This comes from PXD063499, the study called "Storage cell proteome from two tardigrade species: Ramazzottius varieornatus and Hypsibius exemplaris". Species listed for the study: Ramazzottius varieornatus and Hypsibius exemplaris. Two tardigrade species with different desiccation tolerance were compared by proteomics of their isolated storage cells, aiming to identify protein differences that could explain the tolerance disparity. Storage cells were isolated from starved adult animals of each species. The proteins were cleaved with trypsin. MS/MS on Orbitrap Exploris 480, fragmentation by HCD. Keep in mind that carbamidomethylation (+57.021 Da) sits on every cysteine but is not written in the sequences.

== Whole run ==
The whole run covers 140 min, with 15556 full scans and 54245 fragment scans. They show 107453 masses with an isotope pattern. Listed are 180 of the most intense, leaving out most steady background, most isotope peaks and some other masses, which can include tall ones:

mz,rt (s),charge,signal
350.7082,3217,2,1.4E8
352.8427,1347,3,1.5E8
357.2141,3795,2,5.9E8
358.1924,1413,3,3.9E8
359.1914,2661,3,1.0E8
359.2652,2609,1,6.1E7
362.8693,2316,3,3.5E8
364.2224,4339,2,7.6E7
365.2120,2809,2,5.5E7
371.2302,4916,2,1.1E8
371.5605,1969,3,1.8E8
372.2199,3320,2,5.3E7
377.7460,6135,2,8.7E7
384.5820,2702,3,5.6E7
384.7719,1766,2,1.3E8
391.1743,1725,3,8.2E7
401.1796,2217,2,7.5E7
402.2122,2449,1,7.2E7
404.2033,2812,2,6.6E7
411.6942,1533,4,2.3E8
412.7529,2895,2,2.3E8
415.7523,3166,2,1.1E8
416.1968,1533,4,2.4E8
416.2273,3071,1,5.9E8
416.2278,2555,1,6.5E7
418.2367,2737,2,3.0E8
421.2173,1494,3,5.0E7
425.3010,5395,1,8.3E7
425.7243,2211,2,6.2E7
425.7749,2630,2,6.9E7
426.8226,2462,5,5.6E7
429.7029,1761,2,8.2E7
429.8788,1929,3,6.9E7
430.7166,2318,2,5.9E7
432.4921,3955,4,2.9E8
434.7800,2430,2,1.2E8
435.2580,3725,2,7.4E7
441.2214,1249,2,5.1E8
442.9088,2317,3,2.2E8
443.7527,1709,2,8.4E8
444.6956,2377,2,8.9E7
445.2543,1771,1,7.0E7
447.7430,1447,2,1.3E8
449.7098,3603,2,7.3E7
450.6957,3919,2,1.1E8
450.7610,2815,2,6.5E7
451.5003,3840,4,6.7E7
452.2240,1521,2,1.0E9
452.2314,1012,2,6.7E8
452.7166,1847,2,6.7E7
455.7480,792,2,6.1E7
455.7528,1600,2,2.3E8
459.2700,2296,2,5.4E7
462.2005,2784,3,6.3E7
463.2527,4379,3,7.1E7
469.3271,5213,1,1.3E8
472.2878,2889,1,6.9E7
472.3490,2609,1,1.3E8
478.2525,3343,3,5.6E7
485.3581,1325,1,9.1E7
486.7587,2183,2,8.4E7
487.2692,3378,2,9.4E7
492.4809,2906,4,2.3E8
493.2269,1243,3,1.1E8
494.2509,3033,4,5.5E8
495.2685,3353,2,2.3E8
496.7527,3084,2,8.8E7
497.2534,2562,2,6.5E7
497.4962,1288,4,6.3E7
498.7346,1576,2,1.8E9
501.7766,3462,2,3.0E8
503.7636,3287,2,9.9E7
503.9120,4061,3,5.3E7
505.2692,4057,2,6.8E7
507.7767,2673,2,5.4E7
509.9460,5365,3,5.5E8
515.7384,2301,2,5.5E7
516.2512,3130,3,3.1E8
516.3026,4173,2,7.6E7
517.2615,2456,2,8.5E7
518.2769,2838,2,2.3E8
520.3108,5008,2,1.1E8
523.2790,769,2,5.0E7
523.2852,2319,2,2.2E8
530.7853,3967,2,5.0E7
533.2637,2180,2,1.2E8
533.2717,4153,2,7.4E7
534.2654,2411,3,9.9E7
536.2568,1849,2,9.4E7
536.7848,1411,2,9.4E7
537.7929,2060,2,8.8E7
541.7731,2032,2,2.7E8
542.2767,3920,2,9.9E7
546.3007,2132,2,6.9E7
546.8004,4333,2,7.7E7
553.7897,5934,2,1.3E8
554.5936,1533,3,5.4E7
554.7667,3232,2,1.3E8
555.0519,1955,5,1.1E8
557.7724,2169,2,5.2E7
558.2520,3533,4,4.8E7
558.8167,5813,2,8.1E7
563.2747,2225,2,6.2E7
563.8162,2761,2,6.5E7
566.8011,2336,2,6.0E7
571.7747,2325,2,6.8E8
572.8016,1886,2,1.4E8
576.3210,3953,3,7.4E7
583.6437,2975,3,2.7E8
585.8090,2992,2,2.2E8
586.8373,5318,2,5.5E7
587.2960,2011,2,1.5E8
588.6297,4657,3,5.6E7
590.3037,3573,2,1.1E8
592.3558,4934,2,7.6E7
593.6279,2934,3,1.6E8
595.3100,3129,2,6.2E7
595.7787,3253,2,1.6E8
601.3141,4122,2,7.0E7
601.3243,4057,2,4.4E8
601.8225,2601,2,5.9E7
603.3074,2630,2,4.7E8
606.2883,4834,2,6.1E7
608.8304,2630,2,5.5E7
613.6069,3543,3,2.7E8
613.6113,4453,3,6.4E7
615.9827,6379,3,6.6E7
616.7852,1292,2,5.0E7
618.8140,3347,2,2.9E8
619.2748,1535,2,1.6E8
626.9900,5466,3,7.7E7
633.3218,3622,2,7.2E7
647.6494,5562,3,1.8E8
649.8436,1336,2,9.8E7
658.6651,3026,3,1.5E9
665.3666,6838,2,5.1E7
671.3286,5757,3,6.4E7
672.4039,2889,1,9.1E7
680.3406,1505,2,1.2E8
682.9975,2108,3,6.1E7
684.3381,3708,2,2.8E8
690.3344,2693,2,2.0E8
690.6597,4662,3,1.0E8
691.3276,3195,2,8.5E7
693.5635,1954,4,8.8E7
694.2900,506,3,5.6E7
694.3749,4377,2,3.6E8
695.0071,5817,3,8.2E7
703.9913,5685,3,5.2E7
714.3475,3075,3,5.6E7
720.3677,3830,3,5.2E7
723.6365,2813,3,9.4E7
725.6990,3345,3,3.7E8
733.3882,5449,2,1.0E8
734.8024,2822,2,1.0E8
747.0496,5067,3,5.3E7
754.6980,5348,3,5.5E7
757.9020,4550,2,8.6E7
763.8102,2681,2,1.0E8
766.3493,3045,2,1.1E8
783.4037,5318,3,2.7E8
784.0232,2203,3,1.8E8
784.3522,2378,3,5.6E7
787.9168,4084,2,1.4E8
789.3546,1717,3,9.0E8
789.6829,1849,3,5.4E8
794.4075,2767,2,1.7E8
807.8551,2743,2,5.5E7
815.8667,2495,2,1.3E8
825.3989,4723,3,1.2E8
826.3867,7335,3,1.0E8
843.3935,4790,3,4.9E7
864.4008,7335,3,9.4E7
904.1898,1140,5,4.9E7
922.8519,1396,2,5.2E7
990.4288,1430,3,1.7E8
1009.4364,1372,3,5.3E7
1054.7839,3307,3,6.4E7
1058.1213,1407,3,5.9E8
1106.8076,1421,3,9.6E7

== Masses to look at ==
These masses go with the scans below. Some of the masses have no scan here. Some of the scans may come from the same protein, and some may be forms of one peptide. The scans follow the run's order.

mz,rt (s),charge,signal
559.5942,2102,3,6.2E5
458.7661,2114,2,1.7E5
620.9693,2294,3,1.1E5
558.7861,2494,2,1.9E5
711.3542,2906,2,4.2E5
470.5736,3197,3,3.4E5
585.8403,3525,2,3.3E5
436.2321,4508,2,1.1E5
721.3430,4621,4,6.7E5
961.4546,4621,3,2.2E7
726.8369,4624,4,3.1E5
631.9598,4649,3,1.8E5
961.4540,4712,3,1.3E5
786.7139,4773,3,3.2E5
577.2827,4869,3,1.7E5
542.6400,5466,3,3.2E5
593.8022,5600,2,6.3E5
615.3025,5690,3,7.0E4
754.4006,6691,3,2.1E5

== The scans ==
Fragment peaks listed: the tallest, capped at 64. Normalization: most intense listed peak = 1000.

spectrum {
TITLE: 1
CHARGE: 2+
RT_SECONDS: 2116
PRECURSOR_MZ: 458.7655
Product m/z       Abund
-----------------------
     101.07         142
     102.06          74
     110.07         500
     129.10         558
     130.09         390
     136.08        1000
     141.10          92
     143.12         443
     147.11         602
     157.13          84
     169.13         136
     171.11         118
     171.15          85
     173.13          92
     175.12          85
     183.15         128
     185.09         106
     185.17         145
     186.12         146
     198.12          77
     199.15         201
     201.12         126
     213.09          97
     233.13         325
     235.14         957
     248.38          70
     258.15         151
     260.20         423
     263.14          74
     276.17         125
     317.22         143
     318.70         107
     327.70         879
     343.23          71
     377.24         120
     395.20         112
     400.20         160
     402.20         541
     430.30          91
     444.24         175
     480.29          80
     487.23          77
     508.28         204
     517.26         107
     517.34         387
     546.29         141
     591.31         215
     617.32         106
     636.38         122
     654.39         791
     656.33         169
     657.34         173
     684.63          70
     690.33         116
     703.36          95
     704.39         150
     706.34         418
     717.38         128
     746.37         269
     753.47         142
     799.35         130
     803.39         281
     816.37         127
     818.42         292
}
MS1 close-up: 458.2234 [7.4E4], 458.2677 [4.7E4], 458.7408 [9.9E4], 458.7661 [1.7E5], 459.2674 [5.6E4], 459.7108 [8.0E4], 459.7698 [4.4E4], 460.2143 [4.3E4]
First choice: YVHSLGLK
Reliability: confident
Also possible: none
Marked peaks: 110.07 [Imm-H]; 129.10 [y1-18]; 130.09 [y1-17]; 136.08 [Imm-Y]; 143.12 [LG-28 internal]; 147.11 [y1]; 171.11 [LG internal]; 173.13 [SL-28 internal]; 201.12 [SL internal]; 235.14 [a2]; 258.15 [SLG internal]; 260.20 [y2]; 263.14 [b2]; 317.22 [y3]; 318.70 [y6-18^2]; 327.70 [y6^2]; 377.24 [y7^2]; 395.20 [HSLG internal]; 400.20 [b3]; 430.30 [y4]; 487.23 [b4]; 517.34 [y5]; 636.38 [y6-18]; 654.39 [y6]; 657.34 [b6]; 753.47 [y7]

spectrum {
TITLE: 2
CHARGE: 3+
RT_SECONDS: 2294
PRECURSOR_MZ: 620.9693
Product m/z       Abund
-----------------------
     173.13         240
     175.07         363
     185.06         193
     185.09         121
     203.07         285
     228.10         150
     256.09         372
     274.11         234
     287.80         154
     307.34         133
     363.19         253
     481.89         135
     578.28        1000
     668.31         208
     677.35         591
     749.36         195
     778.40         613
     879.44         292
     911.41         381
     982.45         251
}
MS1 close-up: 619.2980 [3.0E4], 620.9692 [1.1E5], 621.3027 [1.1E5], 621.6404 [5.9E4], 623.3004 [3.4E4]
First choice: DSAVGHTVSGATTVSQSEK
Reliability: confident
Also possible: none
Marked peaks: 175.07 [a2]; 185.06 [b2-18]; 203.07 [b2]; 256.09 [b3-18]; 274.11 [b3]; 363.19 [y3]; 578.28 [y5]; 668.31 [b7]; 677.35 [y6]; 749.36 [b8-18]; 778.40 [y7]; 879.44 [y8]; 911.41 [b10]; 982.45 [b11]

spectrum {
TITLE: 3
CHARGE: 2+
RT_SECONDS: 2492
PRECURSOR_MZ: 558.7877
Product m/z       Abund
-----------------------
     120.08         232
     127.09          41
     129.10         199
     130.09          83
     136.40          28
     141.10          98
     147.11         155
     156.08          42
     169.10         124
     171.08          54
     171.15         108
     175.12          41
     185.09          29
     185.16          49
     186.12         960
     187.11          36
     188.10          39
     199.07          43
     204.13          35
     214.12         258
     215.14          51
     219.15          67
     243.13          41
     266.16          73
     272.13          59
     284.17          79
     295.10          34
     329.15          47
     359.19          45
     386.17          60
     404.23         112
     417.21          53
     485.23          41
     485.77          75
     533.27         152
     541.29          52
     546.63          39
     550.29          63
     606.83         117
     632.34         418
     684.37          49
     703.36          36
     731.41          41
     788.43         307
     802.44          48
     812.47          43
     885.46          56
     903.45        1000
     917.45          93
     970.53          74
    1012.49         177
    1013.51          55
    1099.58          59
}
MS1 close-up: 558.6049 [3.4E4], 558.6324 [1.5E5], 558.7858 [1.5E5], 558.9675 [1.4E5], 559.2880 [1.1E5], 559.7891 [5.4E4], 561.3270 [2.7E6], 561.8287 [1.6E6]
First choice: NVDGVVEASAR
Reliability: confident
Also possible: none
Marked peaks: 175.12 [y1]; 186.12 [a2]; 214.12 [b2]; 272.13 [VDG internal]; 329.15 [b3]; 386.17 [b4]; 404.23 [y4]; 485.23 [b5]; 533.27 [y5]; 632.34 [y6]; 731.41 [y7]; 788.43 [y8]; 903.45 [y9]
Probable second peptide in the scan: QSFVIESAKTEAVHK/3 at m/z 558.63, with 147.11 [y1]; 284.17 [y2]; 684.37 [y6]; 812.47 [y7]; 970.53 [y9]; 1099.58 [y10]

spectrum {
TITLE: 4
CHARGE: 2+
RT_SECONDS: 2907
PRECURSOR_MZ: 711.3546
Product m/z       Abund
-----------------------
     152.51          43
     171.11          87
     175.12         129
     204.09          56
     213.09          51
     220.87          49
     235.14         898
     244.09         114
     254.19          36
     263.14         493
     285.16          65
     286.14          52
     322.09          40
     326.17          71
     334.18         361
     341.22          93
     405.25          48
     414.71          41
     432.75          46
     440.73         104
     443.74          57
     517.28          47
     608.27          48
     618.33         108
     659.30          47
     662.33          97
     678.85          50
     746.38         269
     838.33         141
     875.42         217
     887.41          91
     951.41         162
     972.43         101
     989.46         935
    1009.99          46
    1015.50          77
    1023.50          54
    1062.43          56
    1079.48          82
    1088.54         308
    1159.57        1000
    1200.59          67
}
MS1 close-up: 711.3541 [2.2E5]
First choice: YVAVNEQTNLDR
Reliability: confident
Also possible: none
Marked peaks: 171.11 [VA internal]; 175.12 [y1]; 235.14 [a2]; 244.09 [NE internal]; 263.14 [b2]; 285.16 [AVN internal]; 334.18 [b3]; 517.28 [y4]; 618.33 [y5]; 659.30 [b6-17]; 746.38 [y6]; 875.42 [y7]; 972.43 [y8-17]; 989.46 [y8]; 1088.54 [y9]; 1159.57 [y10]

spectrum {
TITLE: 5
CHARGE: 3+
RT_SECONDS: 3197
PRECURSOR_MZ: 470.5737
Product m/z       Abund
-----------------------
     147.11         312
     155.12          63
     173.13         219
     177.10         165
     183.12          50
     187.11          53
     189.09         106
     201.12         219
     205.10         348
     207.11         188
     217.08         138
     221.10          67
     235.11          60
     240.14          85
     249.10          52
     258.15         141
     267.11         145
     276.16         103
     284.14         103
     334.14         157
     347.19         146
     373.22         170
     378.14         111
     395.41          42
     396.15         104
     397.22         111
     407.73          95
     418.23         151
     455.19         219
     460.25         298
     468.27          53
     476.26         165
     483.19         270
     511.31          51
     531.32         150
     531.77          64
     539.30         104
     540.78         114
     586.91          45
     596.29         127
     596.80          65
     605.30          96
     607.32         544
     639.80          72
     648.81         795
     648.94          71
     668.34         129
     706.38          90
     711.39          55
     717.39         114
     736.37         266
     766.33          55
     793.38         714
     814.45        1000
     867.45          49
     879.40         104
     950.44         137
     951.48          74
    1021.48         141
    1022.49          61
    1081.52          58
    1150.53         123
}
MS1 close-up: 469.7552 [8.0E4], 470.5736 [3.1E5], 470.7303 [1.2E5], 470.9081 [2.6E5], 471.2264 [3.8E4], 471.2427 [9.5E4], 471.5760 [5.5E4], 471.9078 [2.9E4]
First choice: LSEEHPWLAAEK
Reliability: confident
Also possible: none
Marked peaks: 147.11 [y1]; 173.13 [a2]; 189.09 [SE-28 internal]; 201.12 [b2]; 217.08 [SE internal]; 249.10 [EH-18 internal]; 258.15 [y2-18]; 267.11 [EH internal]; 276.16 [y2]; 284.14 [PW internal]; 347.19 [y3]; 378.14 [EEH-18 internal]; 396.15 [EEH internal]; 397.22 [PWL internal]; 407.73 [y7^2]; 418.23 [y4]; 476.26 [y8^2]; 483.19 [SEEH internal]; 531.32 [y5]; 531.77 [y9-18^2]; 539.30 [PWLAA internal]; 540.78 [y9^2]; 596.29 [y10-18^2]; 605.30 [y10^2]; 639.80 [y11-18^2]; 648.81 [y11^2]; 717.39 [y6]; 814.45 [y7]; 879.40 [b7]

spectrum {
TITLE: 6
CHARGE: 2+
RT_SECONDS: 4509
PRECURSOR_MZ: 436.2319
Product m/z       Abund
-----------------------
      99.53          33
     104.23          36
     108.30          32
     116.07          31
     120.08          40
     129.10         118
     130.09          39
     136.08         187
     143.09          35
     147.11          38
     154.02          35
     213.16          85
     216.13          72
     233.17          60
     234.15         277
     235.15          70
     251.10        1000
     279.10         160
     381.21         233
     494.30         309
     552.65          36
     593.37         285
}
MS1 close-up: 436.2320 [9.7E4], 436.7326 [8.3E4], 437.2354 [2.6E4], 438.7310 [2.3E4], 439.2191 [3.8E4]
First choice: DYVLFSK
Reliability: confident
Also possible: none
Marked peaks: 120.08 [Imm-F]; 129.10 [y1-18]; 130.09 [y1-17]; 136.08 [Imm-Y]; 147.11 [y1]; 213.16 [VL internal]; 216.13 [y2-18]; 234.15 [y2]; 251.10 [a2]; 279.10 [b2]; 381.21 [y3]; 494.30 [y4]; 593.37 [y5]

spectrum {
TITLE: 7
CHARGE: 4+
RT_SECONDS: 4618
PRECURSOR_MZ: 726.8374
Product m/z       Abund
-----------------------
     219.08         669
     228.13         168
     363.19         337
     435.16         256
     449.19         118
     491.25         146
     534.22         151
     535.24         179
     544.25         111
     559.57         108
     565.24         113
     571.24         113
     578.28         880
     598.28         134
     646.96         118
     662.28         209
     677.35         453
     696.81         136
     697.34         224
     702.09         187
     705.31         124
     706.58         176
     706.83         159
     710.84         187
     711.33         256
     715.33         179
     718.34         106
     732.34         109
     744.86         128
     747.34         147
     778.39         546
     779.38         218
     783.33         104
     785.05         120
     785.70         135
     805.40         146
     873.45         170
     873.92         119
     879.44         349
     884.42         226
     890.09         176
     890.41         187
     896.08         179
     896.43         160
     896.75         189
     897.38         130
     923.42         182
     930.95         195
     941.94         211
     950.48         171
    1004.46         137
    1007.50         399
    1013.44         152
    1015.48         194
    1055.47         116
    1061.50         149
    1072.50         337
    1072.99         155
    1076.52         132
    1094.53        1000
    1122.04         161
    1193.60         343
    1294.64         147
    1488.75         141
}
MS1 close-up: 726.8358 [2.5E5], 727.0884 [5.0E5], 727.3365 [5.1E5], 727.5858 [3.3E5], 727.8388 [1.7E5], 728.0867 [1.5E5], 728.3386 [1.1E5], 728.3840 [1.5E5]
Relative to scan 2, the neutral mass is about 1043.43 Da heavier. Recurring here: that scan's y3, y5, y6, y7 and y8.
First choice: M[+15.9949]ATDVQVNFDSAVGHTVSGATTVSQSEK and a sodium ion in place of a proton (+21.982 Da), position not fixed by the fragments
Reliability: probable
Also possible: none
Marked peaks: 219.08 [b2]; 228.13 [VQ internal]; 363.19 [y3]; 435.16 [b4]; 491.25 [y4]; 534.22 [b5]; 578.28 [y5]; 598.28 [b6-64]; 662.28 [b6]; 677.35 [y6]; 710.84 [p-64^4]; 715.33 [y21^3]; 744.86 [y15^2]; 778.39 [y7]; 873.45 [y18^2]; 879.44 [y8]; 896.08 [y26^3]; 897.38 [b17-17^2]; 941.94 [y19^2]; 950.48 [y9]; 1004.46 [b9-18]; 1007.50 [y10]; 1013.44 [b20^2]; 1015.48 [y20^2]; 1055.47 [b21-17^2]; 1072.50 [y21^2]; 1076.52 [y11-18]; 1094.53 [y11]; 1122.04 [y22^2]; 1193.60 [y12]; 1294.64 [y13]; 1488.75 [y15]

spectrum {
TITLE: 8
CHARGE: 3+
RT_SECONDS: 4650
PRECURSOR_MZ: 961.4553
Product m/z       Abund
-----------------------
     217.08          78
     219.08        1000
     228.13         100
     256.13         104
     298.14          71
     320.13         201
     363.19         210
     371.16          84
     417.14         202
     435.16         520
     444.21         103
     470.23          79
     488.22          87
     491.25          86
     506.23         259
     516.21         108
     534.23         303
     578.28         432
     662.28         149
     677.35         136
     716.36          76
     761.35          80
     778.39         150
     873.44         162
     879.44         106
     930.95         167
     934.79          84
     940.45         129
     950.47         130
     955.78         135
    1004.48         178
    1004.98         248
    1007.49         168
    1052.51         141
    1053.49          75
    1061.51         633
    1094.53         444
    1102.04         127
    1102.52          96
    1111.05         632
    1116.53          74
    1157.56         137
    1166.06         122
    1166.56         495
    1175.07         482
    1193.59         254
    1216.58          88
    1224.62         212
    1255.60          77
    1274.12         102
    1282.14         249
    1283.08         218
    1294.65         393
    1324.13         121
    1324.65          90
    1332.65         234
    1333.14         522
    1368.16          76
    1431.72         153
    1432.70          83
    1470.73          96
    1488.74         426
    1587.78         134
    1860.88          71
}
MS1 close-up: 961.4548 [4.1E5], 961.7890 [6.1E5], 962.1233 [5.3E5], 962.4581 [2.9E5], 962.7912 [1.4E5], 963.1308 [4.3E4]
Against scan 7, this peptide measures about 21.98 Da lighter. Shared peaks include scan 7's y8, y9, y10, y11, y12, y13, y15 and y18^2. Shifted by that mass, divided by the ion's charge: that scan's y19^2 to 930.95, y20^2 to 1004.48, y21^2 to 1061.51, y22^2 to 1111.05.
First choice: M[+15.9949]ATDVQVNFDSAVGHTVSGATTVSQSEK
Reliability: confident
Also possible: none
Marked peaks: 217.08 [TD internal]; 219.08 [b2]; 228.13 [VQ internal]; 256.13 [b3-64]; 320.13 [b3]; 363.19 [y3]; 371.16 [b4-64]; 417.14 [b4-18]; 435.16 [b4]; 444.21 [TDVQ internal]; 470.23 [b5-64]; 491.25 [y4]; 506.23 [a5]; 516.21 [b5-18]; 534.23 [b5]; 578.28 [y5]; 662.28 [b6]; 677.35 [y6]; 716.36 [y14^2]; 761.35 [b7]; 778.39 [y7]; 873.44 [y18^2]; 879.44 [y8]; 930.95 [y19^2]; 950.47 [y9]; 955.78 [p-17^3]; 1004.48 [y20^2]; 1004.98 [y20^2 isotope]; 1007.49 [y10]; 1052.51 [y21-18^2]; 1061.51 [y21^2]; 1094.53 [y11]; 1102.04 [y22-18^2]; 1102.52 [y22-17^2]; 1111.05 [y22^2]; 1166.06 [y23-18^2]; 1166.56 [y23-17^2]; 1175.07 [y23^2]; 1193.59 [y12]; 1224.62 [y24^2]; 1282.14 [y25^2]; 1294.65 [y13]; 1324.13 [y26-17^2]; 1332.65 [y26^2]; 1333.14 [y26^2 isotope]; 1368.16 [y27^2]; 1431.72 [y14]; 1470.73 [y15-18]; 1488.74 [y15]; 1587.78 [y16]; 1860.88 [y19]

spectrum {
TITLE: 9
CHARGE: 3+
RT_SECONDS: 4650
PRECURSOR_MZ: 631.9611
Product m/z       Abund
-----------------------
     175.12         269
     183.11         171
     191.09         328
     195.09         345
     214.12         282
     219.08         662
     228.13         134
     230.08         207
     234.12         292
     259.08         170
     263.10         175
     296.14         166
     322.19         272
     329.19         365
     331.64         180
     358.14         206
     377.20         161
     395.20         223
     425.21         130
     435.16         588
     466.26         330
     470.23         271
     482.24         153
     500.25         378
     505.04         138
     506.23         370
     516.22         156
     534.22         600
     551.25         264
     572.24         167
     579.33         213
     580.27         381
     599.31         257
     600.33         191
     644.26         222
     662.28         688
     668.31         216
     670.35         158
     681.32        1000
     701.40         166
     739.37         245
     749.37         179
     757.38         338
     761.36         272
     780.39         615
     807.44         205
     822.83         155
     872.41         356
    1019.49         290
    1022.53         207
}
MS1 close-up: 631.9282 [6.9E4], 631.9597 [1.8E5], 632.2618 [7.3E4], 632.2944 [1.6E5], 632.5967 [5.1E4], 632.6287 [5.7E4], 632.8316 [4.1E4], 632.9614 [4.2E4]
Relative to scan 8, this peptide measures about 988.48 Da lighter. Shared peaks include that scan's b2, b4, b5, b6 and b7. Moved by the same mass: scan 8's y16 to 599.31 (y6 here), y19 to 872.41 (y9 here).
First choice: M[+15.9949]ATDVQVNFDSAVGHTVS
Reliability: confident
Also possible: none
Marked peaks: 191.09 [a2]; 195.09 [GH internal]; 214.12 [VN internal]; 219.08 [b2]; 228.13 [VQ internal]; 263.10 [FD internal]; 296.14 [GHT internal]; 395.20 [VGHT internal]; 425.21 [y4-18]; 435.16 [b4]; 470.23 [b5-64]; 482.24 [y5-18]; 500.25 [y5]; 506.23 [a5]; 516.22 [b5-18]; 534.22 [b5]; 599.31 [y6]; 644.26 [b6-18]; 662.28 [b6]; 670.35 [y7]; 739.37 [y8-18]; 757.38 [y8]; 761.36 [b7]; 872.41 [y9]; 1019.49 [y10]

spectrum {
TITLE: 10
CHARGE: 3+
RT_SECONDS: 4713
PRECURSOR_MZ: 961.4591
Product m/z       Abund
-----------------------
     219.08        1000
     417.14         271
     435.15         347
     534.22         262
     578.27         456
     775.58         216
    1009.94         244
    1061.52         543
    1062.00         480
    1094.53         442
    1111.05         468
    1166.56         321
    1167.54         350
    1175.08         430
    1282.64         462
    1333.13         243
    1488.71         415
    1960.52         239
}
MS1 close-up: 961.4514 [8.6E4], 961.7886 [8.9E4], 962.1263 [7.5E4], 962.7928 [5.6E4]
Same precursor as scan 8. Recurring here: scan 8's b4, b5, y5, y11, y15, y21^2, y22^2 and y23^2.
First choice: M[+15.9949]ATDVQVNFDSAVGHTVSGATTVSQSEK
Reliability: probable
Also possible: none
Marked peaks: 219.08 [b2]; 417.14 [b4-18]; 435.15 [b4]; 534.22 [b5]; 578.27 [y5]; 1061.52 [y21^2]; 1094.53 [y11]; 1111.05 [y22^2]; 1166.56 [y23-17^2]; 1175.08 [y23^2]; 1488.71 [y15]

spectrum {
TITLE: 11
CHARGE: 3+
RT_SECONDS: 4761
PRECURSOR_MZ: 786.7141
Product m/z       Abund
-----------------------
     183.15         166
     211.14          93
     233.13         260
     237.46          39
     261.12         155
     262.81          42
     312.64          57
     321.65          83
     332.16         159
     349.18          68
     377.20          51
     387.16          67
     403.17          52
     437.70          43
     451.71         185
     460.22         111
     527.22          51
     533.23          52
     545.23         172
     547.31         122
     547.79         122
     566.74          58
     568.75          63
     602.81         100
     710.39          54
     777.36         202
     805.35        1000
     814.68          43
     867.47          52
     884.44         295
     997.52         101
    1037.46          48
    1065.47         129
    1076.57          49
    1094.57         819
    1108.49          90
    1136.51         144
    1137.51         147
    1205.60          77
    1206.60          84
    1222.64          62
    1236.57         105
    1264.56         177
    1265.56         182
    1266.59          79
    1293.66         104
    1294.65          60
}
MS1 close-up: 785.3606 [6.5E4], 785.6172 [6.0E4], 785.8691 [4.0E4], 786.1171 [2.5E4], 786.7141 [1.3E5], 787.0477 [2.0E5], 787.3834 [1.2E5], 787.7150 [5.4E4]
First choice: RDDGTPYPYAQPISSYGLTEK
Reliability: confident
Also possible: none
Marked peaks: 183.15 [PI-28 internal]; 211.14 [PI internal]; 233.13 [PY-28 internal]; 261.12 [PY internal]; 312.64 [b6-18^2]; 321.65 [b6^2]; 332.16 [PYA internal]; 377.20 [y3]; 387.16 [b3]; 403.17 [b7^2]; 451.71 [b8^2]; 460.22 [PYAQ internal]; 527.22 [b5-18]; 533.23 [b9^2]; 545.23 [b5]; 547.31 [y5]; 547.79 [y10^2]; 568.75 [b10^2]; 602.81 [y11-18^2]; 777.36 [a7]; 805.35 [b7]; 884.44 [y8]; 997.52 [y9]; 1037.46 [a9]; 1065.47 [b9]; 1076.57 [y10-18]; 1094.57 [y10]; 1136.51 [b10]; 1137.51 [b10 isotope]; 1205.60 [y11-17]; 1206.60 [y11-17 isotope]; 1222.64 [y11]; 1236.57 [a11]; 1264.56 [b11]; 1265.56 [b11 isotope]; 1293.66 [y12]

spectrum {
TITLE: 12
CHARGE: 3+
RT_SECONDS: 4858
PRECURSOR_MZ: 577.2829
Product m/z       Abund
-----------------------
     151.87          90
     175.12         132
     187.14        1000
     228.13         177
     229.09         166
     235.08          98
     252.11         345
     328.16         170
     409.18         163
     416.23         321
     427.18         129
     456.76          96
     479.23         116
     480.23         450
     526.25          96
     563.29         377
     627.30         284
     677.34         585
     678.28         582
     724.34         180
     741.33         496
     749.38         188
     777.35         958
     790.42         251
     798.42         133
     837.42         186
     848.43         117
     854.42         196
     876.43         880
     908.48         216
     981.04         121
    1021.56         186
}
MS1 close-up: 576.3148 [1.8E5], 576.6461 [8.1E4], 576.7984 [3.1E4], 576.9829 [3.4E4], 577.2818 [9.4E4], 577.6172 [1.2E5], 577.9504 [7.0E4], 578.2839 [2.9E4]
First choice: NHPDVDVVINFASM[+15.9949]R
Reliability: confident
Also possible: none
Marked peaks: 175.12 [y1]; 228.13 [IN internal]; 235.08 [b2-17]; 252.11 [b2]; 409.18 [y3]; 416.23 [y4-64]; 427.18 [PDVD internal]; 480.23 [y4]; 526.25 [PDVDV internal]; 563.29 [y5-64]; 627.30 [y5]; 677.34 [y6-64]; 678.28 [b6]; 741.33 [y6]; 777.35 [b7]; 790.42 [y7-64]; 848.43 [a8]; 854.42 [y7]; 876.43 [b8]

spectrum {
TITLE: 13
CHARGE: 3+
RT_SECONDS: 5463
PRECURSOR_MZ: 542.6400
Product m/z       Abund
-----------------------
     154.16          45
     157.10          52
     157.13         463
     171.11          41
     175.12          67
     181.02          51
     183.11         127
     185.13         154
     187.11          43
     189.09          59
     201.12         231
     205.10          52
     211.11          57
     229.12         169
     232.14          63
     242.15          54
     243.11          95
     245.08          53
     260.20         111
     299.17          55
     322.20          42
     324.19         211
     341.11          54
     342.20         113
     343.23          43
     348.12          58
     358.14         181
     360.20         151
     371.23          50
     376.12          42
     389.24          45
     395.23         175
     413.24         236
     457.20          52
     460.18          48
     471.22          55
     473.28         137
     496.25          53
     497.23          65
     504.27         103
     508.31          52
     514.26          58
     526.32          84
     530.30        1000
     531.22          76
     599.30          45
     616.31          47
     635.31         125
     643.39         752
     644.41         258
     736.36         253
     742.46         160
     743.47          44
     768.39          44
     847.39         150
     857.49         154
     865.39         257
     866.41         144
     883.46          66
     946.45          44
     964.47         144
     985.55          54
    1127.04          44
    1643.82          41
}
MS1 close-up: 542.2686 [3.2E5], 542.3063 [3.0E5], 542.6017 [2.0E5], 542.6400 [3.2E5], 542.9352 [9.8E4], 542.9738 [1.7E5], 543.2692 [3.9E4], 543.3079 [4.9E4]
First choice: EVIAINQDVLGIQGR isolated at M+1
Reliability: confident
Also possible: none
Marked peaks: 157.13 [IA-28 internal]; 171.11 [LG internal]; 175.12 [y1]; 185.13 [IA internal]; 201.12 [a2]; 211.11 [b2-18]; 229.12 [b2]; 232.14 [y2]; 242.15 [IQ internal]; 243.11 [NQ internal]; 299.17 [AIN internal]; 322.20 [y6^2]; 324.19 [b3-18]; 342.20 [b3]; 358.14 [NQD internal]; 360.20 [y3]; 395.23 [b4-18]; 413.24 [b4]; 457.20 [NQDV internal]; 471.22 [INQD internal]; 473.28 [y4]; 508.31 [b5-18]; 526.32 [b5]; 530.30 [y5]; 643.39 [y6]; 742.46 [y7]; 857.49 [y8]; 883.46 [b8]; 985.55 [y9]

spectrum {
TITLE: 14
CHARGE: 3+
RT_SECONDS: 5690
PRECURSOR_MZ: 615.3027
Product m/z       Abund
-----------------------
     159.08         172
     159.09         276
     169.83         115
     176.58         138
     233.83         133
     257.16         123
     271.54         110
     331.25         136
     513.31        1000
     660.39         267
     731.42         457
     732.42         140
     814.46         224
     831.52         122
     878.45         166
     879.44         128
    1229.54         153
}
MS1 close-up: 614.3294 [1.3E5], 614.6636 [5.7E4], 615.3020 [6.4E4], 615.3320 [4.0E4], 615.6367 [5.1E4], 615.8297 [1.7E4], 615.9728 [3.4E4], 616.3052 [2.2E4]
First choice: SAYDSTLEVM[+15.9949]AFPQIR
Reliability: probable
Also possible: none
Marked peaks: 159.08 [b2]; 257.16 [y4^2]; 513.31 [y4]; 660.39 [y5]; 731.42 [y6]; 814.46 [y7-64]; 878.45 [y7]

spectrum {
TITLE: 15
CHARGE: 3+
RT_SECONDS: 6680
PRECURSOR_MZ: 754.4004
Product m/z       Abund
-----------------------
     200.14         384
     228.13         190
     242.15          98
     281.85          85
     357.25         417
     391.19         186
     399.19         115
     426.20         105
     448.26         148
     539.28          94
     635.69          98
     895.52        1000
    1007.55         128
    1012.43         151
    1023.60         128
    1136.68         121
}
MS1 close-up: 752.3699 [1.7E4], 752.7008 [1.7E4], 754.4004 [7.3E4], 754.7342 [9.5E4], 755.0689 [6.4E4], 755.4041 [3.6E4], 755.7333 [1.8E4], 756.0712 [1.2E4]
First choice: NLYTGQDYGLLQPNDVLPLK
Reliability: probable
Also possible: none
Marked peaks: 200.14 [a2]; 228.13 [b2]; 242.15 [LQ internal]; 357.25 [y3]; 391.19 [b3]; 448.26 [y8^2]; 539.28 [PNDVL internal]; 895.52 [y8]; 1012.43 [b9]; 1023.60 [y9]; 1136.68 [y10]

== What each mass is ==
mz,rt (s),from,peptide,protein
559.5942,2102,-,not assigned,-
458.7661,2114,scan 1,YVHSLGLK,Alpha-galactosidase (A0A1D1VJV5)
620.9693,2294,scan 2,DSAVGHTVSGATTVSQSEK,CAHS2
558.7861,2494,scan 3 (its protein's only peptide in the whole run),NVDGVVEASAR,Serine/threonine-protein phosphatase 2A 55 kDa regulatory subunit B (A0A1D1UT06) (rests on one peptide)
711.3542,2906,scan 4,YVAVNEQTNLDR,ATP-citrate synthase (A0A1D1W585)
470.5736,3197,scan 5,LSEEHPWLAAEK,ATP-citrate synthase (A0A1D1W585)
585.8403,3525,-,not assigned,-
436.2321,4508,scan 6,DYVLFSK,ATP-citrate synthase (A0A1D1W585)
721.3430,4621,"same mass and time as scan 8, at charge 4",M[+15.9949]ATDVQVNFDSAVGHTVSGATTVSQSEK,CAHS2
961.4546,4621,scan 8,M[+15.9949]ATDVQVNFDSAVGHTVSGATTVSQSEK,CAHS2
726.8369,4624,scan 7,M[+15.9949]ATDVQVNFDSAVGHTVSGATTVSQSEK with a sodium ion in place of a proton (+21.982 Da) (unlocalised),CAHS2
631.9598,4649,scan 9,M[+15.9949]ATDVQVNFDSAVGHTVS,CAHS2
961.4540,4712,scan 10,M[+15.9949]ATDVQVNFDSAVGHTVSGATTVSQSEK,CAHS2
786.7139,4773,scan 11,RDDGTPYPYAQPISSYGLTEK,Alpha-galactosidase (A0A1D1VJV5)
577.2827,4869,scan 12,NHPDVDVVINFASM[+15.9949]R,ATP-citrate synthase (A0A1D1W585)
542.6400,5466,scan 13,EVIAINQDVLGIQGR isolated at M+1,Alpha-galactosidase (A0A1D1VJV5)
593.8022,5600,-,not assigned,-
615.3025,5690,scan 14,SAYDSTLEVM[+15.9949]AFPQIR,ATP-citrate synthase (A0A1D1W585)
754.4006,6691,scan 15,NLYTGQDYGLLQPNDVLPLK,Alpha-galactosidase (A0A1D1VJV5)

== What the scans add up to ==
- Scans 1, 11, 13 and 15: 4 peptides of Alpha-galactosidase (RvY_10229-1, A0A1D1VJV5). These scans cover residues 116-123, 308-322, 361-381 and 388-407 of its 435 residues.
- Scans 2, 7, 8, 9 and 10: 3 peptides of Cytosolic-abundant heat soluble protein 2 (CAHS2, J7MDG6). These scans cover residues 183-210 of its 216 residues.
- Scans 4, 5, 6, 12 and 14: 5 peptides of ATP-citrate synthase (RvY_16160-1, A0A1D1W585). These scans cover residues 31-54, 492-498 and 565-595 of its 1110 residues.